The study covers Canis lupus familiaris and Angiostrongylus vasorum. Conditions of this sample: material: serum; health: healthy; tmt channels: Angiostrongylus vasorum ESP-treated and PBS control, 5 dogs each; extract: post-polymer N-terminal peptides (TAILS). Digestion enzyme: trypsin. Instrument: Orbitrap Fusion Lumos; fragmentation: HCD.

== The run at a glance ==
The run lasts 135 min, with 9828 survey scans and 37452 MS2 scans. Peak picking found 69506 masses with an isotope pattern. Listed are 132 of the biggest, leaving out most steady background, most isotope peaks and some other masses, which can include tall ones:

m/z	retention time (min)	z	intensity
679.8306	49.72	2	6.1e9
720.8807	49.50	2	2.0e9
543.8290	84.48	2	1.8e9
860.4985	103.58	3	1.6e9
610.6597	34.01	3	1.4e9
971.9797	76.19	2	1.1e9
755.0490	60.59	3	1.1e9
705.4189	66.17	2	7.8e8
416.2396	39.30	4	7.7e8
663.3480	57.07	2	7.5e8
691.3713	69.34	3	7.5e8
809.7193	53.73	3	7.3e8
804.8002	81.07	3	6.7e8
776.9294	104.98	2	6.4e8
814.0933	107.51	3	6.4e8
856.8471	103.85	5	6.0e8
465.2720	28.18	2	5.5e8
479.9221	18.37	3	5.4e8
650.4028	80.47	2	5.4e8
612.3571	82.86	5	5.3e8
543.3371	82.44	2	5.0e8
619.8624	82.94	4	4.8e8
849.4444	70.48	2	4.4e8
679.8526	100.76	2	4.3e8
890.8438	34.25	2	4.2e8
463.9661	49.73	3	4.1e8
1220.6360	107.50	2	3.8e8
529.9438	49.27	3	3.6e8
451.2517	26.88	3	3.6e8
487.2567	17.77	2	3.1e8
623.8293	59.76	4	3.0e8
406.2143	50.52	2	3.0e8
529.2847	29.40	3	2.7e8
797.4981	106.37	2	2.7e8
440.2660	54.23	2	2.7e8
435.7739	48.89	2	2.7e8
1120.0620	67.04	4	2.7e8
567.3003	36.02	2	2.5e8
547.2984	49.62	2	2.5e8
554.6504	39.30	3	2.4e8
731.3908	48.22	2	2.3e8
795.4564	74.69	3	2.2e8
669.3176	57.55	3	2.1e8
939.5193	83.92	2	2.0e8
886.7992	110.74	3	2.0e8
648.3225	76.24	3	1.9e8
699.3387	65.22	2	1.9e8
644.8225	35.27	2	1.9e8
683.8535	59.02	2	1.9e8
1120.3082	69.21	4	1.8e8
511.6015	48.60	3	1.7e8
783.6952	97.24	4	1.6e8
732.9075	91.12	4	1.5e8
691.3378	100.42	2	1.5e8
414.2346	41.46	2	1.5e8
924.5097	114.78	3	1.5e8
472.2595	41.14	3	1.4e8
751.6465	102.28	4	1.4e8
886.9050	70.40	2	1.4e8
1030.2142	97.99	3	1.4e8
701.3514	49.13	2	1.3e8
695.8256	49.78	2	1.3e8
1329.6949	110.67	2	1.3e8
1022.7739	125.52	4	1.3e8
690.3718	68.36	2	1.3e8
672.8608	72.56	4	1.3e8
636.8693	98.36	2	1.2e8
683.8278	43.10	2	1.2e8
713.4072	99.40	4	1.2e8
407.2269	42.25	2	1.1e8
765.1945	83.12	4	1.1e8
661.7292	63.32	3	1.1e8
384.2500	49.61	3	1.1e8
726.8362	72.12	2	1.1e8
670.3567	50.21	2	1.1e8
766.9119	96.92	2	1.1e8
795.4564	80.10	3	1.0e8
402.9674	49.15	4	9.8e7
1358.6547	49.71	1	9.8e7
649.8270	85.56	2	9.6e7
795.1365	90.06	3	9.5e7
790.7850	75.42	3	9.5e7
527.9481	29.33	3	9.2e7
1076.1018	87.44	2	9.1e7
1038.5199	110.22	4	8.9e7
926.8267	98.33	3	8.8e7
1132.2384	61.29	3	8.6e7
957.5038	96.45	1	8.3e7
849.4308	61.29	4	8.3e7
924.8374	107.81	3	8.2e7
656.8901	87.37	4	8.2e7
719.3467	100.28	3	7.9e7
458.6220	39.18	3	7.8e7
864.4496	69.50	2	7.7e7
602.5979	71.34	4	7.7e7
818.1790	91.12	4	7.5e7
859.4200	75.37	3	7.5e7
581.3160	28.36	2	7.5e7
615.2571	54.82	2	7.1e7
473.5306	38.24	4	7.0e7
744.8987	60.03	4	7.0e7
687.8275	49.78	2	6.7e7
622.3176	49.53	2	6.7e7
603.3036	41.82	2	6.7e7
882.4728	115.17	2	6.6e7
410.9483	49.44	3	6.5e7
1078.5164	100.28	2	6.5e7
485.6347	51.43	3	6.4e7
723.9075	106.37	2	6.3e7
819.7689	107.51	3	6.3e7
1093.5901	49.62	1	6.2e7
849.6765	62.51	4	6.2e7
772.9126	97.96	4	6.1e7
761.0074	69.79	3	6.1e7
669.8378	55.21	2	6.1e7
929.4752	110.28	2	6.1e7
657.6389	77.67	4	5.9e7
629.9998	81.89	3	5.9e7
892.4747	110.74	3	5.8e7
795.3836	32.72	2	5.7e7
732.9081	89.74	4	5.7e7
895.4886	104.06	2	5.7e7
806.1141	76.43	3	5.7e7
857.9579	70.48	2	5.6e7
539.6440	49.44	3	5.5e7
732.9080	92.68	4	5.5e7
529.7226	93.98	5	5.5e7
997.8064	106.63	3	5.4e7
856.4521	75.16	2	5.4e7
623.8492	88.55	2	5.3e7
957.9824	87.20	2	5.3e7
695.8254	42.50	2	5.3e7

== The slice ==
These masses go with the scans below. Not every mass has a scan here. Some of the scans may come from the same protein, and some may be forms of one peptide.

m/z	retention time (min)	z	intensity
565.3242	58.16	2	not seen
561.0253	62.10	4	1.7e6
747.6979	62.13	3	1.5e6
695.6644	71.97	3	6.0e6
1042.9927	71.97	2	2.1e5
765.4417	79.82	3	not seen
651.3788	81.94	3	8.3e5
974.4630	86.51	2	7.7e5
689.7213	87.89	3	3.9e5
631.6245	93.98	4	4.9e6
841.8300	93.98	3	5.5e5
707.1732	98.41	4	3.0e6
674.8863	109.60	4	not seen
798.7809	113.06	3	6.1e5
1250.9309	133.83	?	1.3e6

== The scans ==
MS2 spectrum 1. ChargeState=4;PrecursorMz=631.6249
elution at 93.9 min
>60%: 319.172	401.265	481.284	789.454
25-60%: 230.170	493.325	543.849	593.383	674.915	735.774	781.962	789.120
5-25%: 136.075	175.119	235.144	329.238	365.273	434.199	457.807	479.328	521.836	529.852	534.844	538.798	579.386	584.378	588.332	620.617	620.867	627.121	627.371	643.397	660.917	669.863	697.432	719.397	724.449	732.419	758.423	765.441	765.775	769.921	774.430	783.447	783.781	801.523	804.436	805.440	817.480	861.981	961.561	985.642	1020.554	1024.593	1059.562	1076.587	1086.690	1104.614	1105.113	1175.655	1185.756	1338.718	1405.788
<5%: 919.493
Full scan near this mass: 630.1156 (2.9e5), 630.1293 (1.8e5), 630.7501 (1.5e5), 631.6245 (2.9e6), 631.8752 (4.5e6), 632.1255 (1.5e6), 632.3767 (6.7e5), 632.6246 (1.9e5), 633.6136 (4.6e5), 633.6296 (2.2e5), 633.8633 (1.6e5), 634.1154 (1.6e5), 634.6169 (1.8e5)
Call: (tmt)-VK(tmt)DLATVYVDAVK(tmt)DSGR
Assignment confidence: 99%
Source protein: Apolipoprotein A-I (APOA1, P02648, Canis lupus)
Assignments: y1 at 175.119; y3 at 319.172; y4 at 434.199; y7 at 961.561; y7++ at 481.284; y8 at 1076.587; y8++ at 538.798; y9 at 1175.655; y9++ at 588.332; y10 at 1338.718; y10++ at 669.863; y11++ at 719.397; y12++ at 769.921; y13++ at 805.440; y14++ at 861.981; y15++ at 919.493; y16+++ at 732.419; b1 at 329.238; b3 at 801.523; b3++ at 401.265; b4++ at 457.807; b5 at 985.642; b5++ at 493.325; b6 at 1086.690; b6++ at 543.849; b7 at 1185.756; b7++ at 593.383; b8++ at 674.915; b9++ at 724.449; b10++ at 781.962; b11++ at 817.480; b13+++ at 697.432; b14+++ at 735.774; y5-NH3 at 774.430; y8-NH3 at 1059.562; b6-H2O++ at 534.844; b7-H2O++ at 584.378; precursor-H2O++++ at 627.121; precursor-NH3++++ at 627.371; int. DAVK(tmt) at 643.397; imm(Y) at 136.075; whole tag at 230.170

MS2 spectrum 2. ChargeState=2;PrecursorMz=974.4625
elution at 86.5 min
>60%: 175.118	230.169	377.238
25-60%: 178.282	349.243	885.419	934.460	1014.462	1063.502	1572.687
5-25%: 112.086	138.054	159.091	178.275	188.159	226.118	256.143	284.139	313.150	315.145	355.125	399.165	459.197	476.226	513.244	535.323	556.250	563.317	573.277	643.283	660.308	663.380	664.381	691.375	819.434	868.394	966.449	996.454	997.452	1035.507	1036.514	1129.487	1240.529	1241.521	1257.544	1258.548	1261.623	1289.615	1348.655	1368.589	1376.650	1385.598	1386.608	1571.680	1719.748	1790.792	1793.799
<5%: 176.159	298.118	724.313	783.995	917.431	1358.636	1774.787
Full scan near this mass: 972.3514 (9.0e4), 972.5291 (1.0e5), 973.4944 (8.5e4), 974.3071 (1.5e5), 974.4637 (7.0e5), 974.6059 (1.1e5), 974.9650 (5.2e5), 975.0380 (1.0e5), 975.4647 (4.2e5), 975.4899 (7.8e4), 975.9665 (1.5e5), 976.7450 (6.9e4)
Call: (tmt)-FWQQDEPQSPWDR
Assignment confidence: 99%
Source protein: Apolipoprotein A-I (APOA1, P02648, Canis lupus)
Assignments: y1 at 175.118; y3 at 476.226; y4 at 573.277; y5 at 660.308; y7 at 885.419; y8 at 1014.462; y9 at 1129.487; y10 at 1257.544; y11 at 1385.598; y12 at 1571.680; b1 at 377.238; b2 at 563.317; b3 at 691.375; b4 at 819.434; b5 at 934.460; b6 at 1063.502; y3-NH3 at 459.197; y4-NH3 at 556.250; y5-NH3 at 643.283; y7-NH3 at 868.394; y8-H2O at 996.454; y10-NH3 at 1240.529; y11-NH3 at 1368.589; b5-NH3 at 917.431; a1 at 349.243; a2 at 535.323; a3 at 663.380; a6 at 1035.507; int. PQ at 226.118; int. PW-CO at 256.143; int. PW at 284.139; int. PQS at 313.150; int. WQ at 315.145; int. PWD at 399.165; imm(R-NH3) at 112.086; imm(W) at 159.091; whole tag at 230.169; y8-H2O iso1 at 997.452

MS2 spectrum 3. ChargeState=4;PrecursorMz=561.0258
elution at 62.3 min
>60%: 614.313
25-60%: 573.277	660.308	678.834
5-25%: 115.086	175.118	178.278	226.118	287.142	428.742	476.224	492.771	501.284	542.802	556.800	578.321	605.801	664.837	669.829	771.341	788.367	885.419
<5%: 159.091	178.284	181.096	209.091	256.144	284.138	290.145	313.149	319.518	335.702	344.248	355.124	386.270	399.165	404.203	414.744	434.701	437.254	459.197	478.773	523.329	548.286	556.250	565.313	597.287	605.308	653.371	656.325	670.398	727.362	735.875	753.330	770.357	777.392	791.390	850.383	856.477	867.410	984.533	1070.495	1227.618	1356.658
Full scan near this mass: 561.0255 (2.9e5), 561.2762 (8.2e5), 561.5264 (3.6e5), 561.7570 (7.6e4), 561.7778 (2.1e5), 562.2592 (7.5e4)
Compared with scan 2, the neutral mass is about 293.16 Da heavier. Recurring here: scan 2's y1, y3, y4, y5 and y7. Moved by the same mass: scan 2's b1 to 670.398 (b3 here), b2 to 856.477 (b4 here), b3 to 984.533 (b5 here), b5 to 1227.618 (b7 here), b6 to 1356.658 (b8 here).
Call: (tmt)-RHFWQQDEPQSPWDR
Assignment confidence: 99%
Source protein: Apolipoprotein A-I (APOA1, P02648, Canis lupus)
Assignments: y1 at 175.118; y2 at 290.145; y3 at 476.224; y4 at 573.277; y4++ at 287.142; y5 at 660.308; y6 at 788.367; y7 at 885.419; b1 at 386.270; b2 at 523.329; b3 at 670.398; b3++ at 335.702; b4 at 856.477; b4++ at 428.742; b5 at 984.533; b5++ at 492.771; b6++ at 556.800; b7 at 1227.618; b7++ at 614.313; b8 at 1356.658; b8++ at 678.834; b9++ at 727.362; b10++ at 791.390; y3-NH3 at 459.197; y4-NH3 at 556.250; y6-H2O at 770.357; y6-NH3 at 771.341; y7-H2O at 867.410; y7-NH3++ at 434.701; b3-NH3 at 653.371; b6-NH3++ at 548.286; b7-H2O++ at 605.308; b7-NH3++ at 605.801; b8-H2O++ at 669.829; int. PQ at 226.118; int. PW-CO at 256.144; int. PW at 284.138; int. PQS at 313.149; int. PWD at 399.165; imm(W) at 159.091

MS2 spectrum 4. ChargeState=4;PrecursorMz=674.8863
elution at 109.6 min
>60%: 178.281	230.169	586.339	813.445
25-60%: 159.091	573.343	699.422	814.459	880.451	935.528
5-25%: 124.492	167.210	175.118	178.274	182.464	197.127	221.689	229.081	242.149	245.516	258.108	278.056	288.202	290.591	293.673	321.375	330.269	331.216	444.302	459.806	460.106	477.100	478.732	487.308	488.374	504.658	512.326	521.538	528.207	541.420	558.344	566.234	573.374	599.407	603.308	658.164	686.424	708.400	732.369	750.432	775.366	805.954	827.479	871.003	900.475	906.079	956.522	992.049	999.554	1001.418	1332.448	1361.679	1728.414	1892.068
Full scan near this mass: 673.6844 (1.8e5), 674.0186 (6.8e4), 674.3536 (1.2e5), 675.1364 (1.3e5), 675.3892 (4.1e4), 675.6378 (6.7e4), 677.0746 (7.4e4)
Call: (tmt)-QK(succ)LQELQEK(tmt)LSPLGEELR
Assignment confidence: 90%
Source protein: a variant or close relative of Apolipoprotein A-I (APOA1, P02648, Canis lupus)
Assignments: y1 at 175.118; y2 at 288.202; y5 at 603.308; y7 at 813.445; y8 at 900.475; y11++ at 750.432; y12++ at 814.459; y13++ at 871.003; y14++ at 935.528; y15++ at 999.554; b2 at 586.339; b2++ at 293.673; b3 at 699.422; b4 at 827.479; b5 at 956.522; y12-NH3++ at 805.954; a2 at 558.344; int. LQ at 242.149; int. QE at 258.108; int. EK(tmt) at 487.308; whole tag at 230.169

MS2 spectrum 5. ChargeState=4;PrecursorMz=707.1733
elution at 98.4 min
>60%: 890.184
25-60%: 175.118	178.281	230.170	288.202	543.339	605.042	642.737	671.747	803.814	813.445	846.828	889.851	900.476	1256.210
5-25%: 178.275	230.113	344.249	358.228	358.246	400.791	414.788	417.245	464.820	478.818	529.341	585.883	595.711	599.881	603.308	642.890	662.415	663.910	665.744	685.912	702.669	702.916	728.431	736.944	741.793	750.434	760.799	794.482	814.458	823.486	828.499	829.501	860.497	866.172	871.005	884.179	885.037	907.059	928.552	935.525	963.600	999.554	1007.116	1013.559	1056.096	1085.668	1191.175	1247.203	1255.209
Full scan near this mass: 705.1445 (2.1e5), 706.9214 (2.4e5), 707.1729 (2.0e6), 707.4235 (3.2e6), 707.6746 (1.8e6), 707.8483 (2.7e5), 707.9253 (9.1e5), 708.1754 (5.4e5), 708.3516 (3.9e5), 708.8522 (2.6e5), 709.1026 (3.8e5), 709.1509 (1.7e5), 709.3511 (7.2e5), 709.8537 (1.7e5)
Compared with scan 4, this peptide measures about 129.15 Da heavier. The peaks in common include scan 4's y5, y7, y8, y11++, y12++, y13++, y14++ and y15++. Shifted by that mass, divided by the ion's charge: that scan's b2++ to 358.246, b5 to 1085.668.
Call: (tmt)-QK(tmt)LQELQEK(tmt)LSPLGEELR
Assignment confidence: 99%
Source protein: a variant or close relative of Apolipoprotein A-I (APOA1, P02648, Canis lupus)
Assignments: y1 at 175.118; y2 at 288.202; y3 at 417.245; y5 at 603.308; y7 at 813.445; y8 at 900.476; y9 at 1013.559; y10++ at 685.912; y11++ at 750.434; y12++ at 814.458; y13++ at 871.005; y14++ at 935.525; y15++ at 999.554; y16++ at 1056.096; y17+++ at 823.486; b1 at 358.228; b2++ at 358.246; b3++ at 414.788; b4++ at 478.818; b5 at 1085.668; b5++ at 543.339; b6++ at 599.881; b7++ at 663.910; b8++ at 728.431; b9++ at 907.059; b9+++ at 605.042; b10++ at 963.600; b10+++ at 642.737; b11++ at 1007.116; b11+++ at 671.747; b13+++ at 741.793; b14+++ at 760.799; b15+++ at 803.814; b16+++ at 846.828; precursor-H2O++++ at 702.669; precursor-NH3++++ at 702.916; whole tag at 230.170

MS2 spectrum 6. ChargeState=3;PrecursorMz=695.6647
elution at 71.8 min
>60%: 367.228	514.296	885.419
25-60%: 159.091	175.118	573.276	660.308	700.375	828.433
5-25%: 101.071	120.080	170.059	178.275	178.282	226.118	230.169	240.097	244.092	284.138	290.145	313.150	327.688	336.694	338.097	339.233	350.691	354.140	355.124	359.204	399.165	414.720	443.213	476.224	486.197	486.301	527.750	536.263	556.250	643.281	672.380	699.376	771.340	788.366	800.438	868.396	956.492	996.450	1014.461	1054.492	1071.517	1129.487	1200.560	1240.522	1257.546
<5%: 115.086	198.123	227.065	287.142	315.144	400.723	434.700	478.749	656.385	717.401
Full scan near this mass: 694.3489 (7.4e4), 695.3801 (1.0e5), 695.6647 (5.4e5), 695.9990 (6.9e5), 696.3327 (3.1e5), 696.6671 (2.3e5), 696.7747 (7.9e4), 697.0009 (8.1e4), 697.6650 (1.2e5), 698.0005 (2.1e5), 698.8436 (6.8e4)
Against scan 2, this peptide measures about 137.06 Da heavier. Shared peaks include scan 2's y1, y3, y4, y5, y7, y8, y9 and y10. Shifted by that mass: that scan's b1 to 514.296 (b2 here), b2 to 700.375 (b3 here), b3 to 828.433 (b4 here), b4 to 956.492 (b5 here), b5 to 1071.517 (b6 here).
Call: (tmt)-HFWQQDEPQSPWDR
Assignment confidence: 99%
Source protein: Apolipoprotein A-I (APOA1, P02648, Canis lupus)
Assignments: y1 at 175.118; y2 at 290.145; y3 at 476.224; y4 at 573.276; y4++ at 287.142; y5 at 660.308; y6 at 788.366; y7 at 885.419; y7++ at 443.213; y8 at 1014.461; y9 at 1129.487; y10 at 1257.546; b1 at 367.228; b2 at 514.296; b3 at 700.375; b3++ at 350.691; b4 at 828.433; b4++ at 414.720; b5 at 956.492; b5++ at 478.749; b6 at 1071.517; b6++ at 536.263; b7 at 1200.560; y4-NH3 at 556.250; y5-NH3 at 643.281; y6-NH3 at 771.340; y7-NH3 at 868.396; y7-NH3++ at 434.700; y8-H2O at 996.450; y10-NH3 at 1240.522; b6-NH3 at 1054.492; b6-NH3++ at 527.750; a1 at 339.233; a2 at 486.301; a3 at 672.380; a4 at 800.438; int. PQ-CO at 198.123; int. PQ at 226.118; int. QD at 244.092; int. PW at 284.138; int. PQS at 313.150; int. WQ at 315.144; int. PWD at 399.165; int. SPWD at 486.197; imm(Q) at 101.071; imm(F) at 120.080; imm(W) at 159.091; whole tag at 230.169

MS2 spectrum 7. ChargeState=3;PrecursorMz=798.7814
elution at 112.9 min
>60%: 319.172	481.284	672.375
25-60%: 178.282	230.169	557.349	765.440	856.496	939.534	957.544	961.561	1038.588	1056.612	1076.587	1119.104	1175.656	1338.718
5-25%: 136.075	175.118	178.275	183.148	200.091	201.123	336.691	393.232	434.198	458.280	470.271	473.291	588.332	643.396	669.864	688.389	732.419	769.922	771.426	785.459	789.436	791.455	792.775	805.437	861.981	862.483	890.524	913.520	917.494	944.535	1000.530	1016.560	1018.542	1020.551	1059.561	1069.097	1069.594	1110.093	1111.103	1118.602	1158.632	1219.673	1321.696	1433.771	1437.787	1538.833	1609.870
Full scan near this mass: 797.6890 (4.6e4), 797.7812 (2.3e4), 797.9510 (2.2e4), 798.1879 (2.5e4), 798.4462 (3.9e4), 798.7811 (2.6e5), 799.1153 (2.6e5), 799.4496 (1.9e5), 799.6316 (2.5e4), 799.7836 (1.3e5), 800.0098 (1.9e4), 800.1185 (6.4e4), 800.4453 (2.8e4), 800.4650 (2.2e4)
Relative to scan 1, the neutral mass is about 129.15 Da lighter. Shared peaks include scan 1's y8, y9, y9++, y10, y10++, y12++, y13++ and y14++. Moved by the same mass, divided by the ion's charge: that scan's b3 to 672.375, b3++ to 336.691, b4++ to 393.232, b5 to 856.496, b6 to 957.544.
Call: (tmt)-VK(succ)DLATVYVDAVK(tmt)DSGR
Assignment confidence: 90%
Source protein: Apolipoprotein A-I (APOA1, P02648, Canis lupus)
Assignments: y1 at 175.118; y3 at 319.172; y4 at 434.198; y5 at 791.455; y6 at 890.524; y7 at 961.561; y7++ at 481.284; y8 at 1076.587; y9 at 1175.656; y9++ at 588.332; y10 at 1338.718; y10++ at 669.864; y11 at 1437.787; y12 at 1538.833; y12++ at 769.922; y13 at 1609.870; y13++ at 805.437; y14++ at 861.981; b2 at 557.349; b3 at 672.375; b3++ at 336.691; b4 at 785.459; b4++ at 393.232; b5 at 856.496; b6 at 957.544; b7 at 1056.612; b8 at 1219.673; b10 at 1433.771; b14++ at 1038.588; y7-NH3 at 944.535; y8-NH3 at 1059.561; y9-NH3 at 1158.632; y10-NH3 at 1321.696; b6-H2O at 939.534; b6-H2O++ at 470.271; precursor-H2O+++ at 792.775; int. TV at 201.123; int. K(tmt)D at 473.291; int. DAVK(tmt) at 643.396; imm(Y) at 136.075; whole tag at 230.169; y14++ iso1 at 862.483

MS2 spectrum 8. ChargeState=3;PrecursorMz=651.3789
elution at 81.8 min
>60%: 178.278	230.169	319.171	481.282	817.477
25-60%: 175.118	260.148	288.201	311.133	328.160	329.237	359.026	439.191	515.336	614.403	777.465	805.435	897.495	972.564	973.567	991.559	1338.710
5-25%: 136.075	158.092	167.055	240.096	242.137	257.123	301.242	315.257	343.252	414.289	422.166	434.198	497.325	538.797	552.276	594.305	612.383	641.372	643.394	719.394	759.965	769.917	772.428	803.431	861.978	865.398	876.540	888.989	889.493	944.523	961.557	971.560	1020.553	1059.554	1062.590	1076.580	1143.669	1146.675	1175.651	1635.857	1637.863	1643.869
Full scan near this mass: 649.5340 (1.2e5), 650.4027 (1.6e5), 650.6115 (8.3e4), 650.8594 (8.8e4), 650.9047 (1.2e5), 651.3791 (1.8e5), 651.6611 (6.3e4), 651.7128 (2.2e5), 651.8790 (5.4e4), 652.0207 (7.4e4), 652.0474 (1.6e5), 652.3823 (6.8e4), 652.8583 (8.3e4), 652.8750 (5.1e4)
Relative to scan 1, the neutral mass is about 571.36 Da lighter. Recurring here: scan 1's y7++, y8, y8++, y9, y10, y11++, y12++ and y13++. Shifted by that mass: scan 1's b5 to 414.289 (b2 here), b6 to 515.336 (b3 here), b7 to 614.403 (b4 here).
Call: (tmt)-LATVYVDAVK(tmt)DSGR
Assignment confidence: 99%
Source protein: Apolipoprotein A-I (APOA1, P02648, Canis lupus)
Assignments: y1 at 175.118; y3 at 319.171; y4 at 434.198; y7 at 961.557; y7++ at 481.282; y8 at 1076.580; y8++ at 538.797; y9 at 1175.651; y10 at 1338.710; y11++ at 719.394; y12++ at 769.917; y13++ at 805.435; b1 at 343.252; b2 at 414.289; b3 at 515.336; b4 at 614.403; b5 at 777.465; b6 at 876.540; b7 at 991.559; b8 at 1062.590; b10++ at 759.965; b11++ at 817.477; y1-NH3 at 158.092; y7-NH3 at 944.523; y8-NH3 at 1059.554; b3-H2O at 497.325; a1 at 315.257; int. DAVK(tmt) at 643.394; imm(Y) at 136.075; whole tag at 230.169

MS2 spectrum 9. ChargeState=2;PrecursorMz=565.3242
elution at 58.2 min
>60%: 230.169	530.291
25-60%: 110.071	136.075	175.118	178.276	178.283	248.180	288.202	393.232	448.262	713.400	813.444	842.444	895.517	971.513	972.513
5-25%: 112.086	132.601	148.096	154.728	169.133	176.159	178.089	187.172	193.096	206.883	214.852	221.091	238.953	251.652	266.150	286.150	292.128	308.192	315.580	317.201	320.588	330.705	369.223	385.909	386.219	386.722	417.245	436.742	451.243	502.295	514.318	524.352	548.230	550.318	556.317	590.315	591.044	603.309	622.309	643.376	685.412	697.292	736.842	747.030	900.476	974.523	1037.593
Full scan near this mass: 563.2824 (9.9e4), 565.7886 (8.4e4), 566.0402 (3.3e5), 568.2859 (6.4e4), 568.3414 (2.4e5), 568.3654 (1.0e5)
Against scan 5, the neutral mass is about 1696.03 Da lighter. Recurring here: scan 5's y1, y2, y3, y5 and y7.
Call: (tmt)-SPLGEELR
Assignment confidence: 98%
Source protein: a variant or close relative of Apolipoprotein A-I (APOA1, P02648, Canis lupus)
Assignments: y1 at 175.118; y2 at 288.202; y3 at 417.245; y5 at 603.309; y7 at 813.444; b1 at 317.201; b5 at 713.400; b6 at 842.444; precursor-H2O++ at 556.317; imm(R-NH3) at 112.086; whole tag at 230.169

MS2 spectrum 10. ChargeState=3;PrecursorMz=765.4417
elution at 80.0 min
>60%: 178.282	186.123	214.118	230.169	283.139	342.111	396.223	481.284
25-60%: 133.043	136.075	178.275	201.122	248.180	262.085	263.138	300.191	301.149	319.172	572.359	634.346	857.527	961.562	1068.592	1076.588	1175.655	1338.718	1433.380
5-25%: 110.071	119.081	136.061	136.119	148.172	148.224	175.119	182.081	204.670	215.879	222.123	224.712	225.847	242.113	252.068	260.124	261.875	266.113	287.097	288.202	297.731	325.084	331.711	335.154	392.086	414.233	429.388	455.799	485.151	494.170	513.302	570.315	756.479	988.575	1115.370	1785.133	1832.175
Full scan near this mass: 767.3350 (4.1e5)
Against scan 1, the neutral mass is about 229.17 Da lighter. The peaks in common include that scan's y1, y3, y7, y7++, y8, y9 and y10. Moved by the same mass: that scan's b3 to 572.359, b5 to 756.479, b6 to 857.527.
Call: VK(tmt)DLATVYVDAVK(tmt)DSGR
Assignment confidence: 99%
Source protein: Apolipoprotein A-I (APOA1, P02648, Canis lupus)
Assignments: y1 at 175.119; y3 at 319.172; y7 at 961.562; y7++ at 481.284; y8 at 1076.588; y9 at 1175.655; y10 at 1338.718; b3 at 572.359; b5 at 756.479; b6 at 857.527; b14++ at 988.575; imm(Y) at 136.075; whole tag at 230.169

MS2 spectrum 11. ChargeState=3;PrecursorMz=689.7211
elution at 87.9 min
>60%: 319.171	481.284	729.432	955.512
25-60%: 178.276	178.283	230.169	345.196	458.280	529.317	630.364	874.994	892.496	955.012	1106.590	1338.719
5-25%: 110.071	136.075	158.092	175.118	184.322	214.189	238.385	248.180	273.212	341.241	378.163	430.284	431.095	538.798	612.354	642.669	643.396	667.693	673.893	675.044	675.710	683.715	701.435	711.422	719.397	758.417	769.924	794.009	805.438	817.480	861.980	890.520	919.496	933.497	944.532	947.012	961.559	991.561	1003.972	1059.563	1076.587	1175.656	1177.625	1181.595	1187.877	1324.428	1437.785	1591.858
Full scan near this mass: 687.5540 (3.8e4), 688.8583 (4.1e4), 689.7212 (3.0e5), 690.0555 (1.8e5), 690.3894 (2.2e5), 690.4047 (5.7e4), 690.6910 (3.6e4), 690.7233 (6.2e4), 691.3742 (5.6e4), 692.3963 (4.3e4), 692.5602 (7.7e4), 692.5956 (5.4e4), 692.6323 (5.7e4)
Compared with scan 8, this peptide measures about 115.03 Da heavier. Shared peaks include that scan's y7++, y8, y8++, y9, y10, y11++, y12++ and y13++. Shifted by that mass: that scan's b1 to 458.280 (b2 here), b2 to 529.317 (b3 here), b3 to 630.364 (b4 here), b4 to 729.432 (b5 here), b5 to 892.496 (b6 here).
Call: (tmt)-DLATVYVDAVK(tmt)DSGR
Assignment confidence: 99%
Source protein: Apolipoprotein A-I (APOA1, P02648, Canis lupus)
Assignments: y1 at 175.118; y3 at 319.171; y6 at 890.520; y7 at 961.559; y7++ at 481.284; y8 at 1076.587; y8++ at 538.798; y9 at 1175.656; y10 at 1338.719; y11 at 1437.785; y11++ at 719.397; y12++ at 769.924; y13++ at 805.438; y14++ at 861.980; b1 at 345.196; b2 at 458.280; b3 at 529.317; b4 at 630.364; b5 at 729.432; b6 at 892.496; b7 at 991.561; b8 at 1106.590; b9 at 1177.625; b11++ at 817.480; b12++ at 874.994; b14++ at 947.012; y1-NH3 at 158.092; y7-NH3 at 944.532; y8-NH3 at 1059.563; y13-H2O at 1591.858; b4-H2O at 612.354; b5-H2O at 711.422; a2 at 430.284; a5 at 701.435; precursor-H2O+++ at 683.715; int. YVD at 378.163; int. DAVK(tmt) at 643.396; imm(Y) at 136.075; whole tag at 230.169

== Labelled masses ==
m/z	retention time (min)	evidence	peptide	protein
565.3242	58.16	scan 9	(tmt)-SPLGEELR	a variant or close relative of APOA1
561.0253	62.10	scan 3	(tmt)-RHFWQQDEPQSPWDR	APOA1
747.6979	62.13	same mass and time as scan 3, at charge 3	(tmt)-RHFWQQDEPQSPWDR	APOA1
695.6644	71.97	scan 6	(tmt)-HFWQQDEPQSPWDR	APOA1
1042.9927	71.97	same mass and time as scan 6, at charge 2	(tmt)-HFWQQDEPQSPWDR	APOA1
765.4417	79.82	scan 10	VK(tmt)DLATVYVDAVK(tmt)DSGR	APOA1
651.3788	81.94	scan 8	(tmt)-LATVYVDAVK(tmt)DSGR	APOA1
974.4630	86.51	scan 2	(tmt)-FWQQDEPQSPWDR	APOA1
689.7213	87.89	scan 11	(tmt)-DLATVYVDAVK(tmt)DSGR	APOA1
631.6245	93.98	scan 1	(tmt)-VK(tmt)DLATVYVDAVK(tmt)DSGR	APOA1
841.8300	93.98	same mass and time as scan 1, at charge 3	(tmt)-VK(tmt)DLATVYVDAVK(tmt)DSGR	APOA1
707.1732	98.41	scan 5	(tmt)-QK(tmt)LQELQEK(tmt)LSPLGEELR	a variant or close relative of APOA1
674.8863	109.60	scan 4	(tmt)-QK(succ)LQELQEK(tmt)LSPLGEELR	a variant or close relative of APOA1
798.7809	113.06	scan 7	(tmt)-VK(succ)DLATVYVDAVK(tmt)DSGR	APOA1
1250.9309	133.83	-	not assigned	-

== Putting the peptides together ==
- Scans 1, 2, 3, 4, 5, 6, 7, 8, 9, 10 and 11: 8 peptides of Apolipoprotein A-I (APOA1, P02648, Canis lupus) or of its close relatives.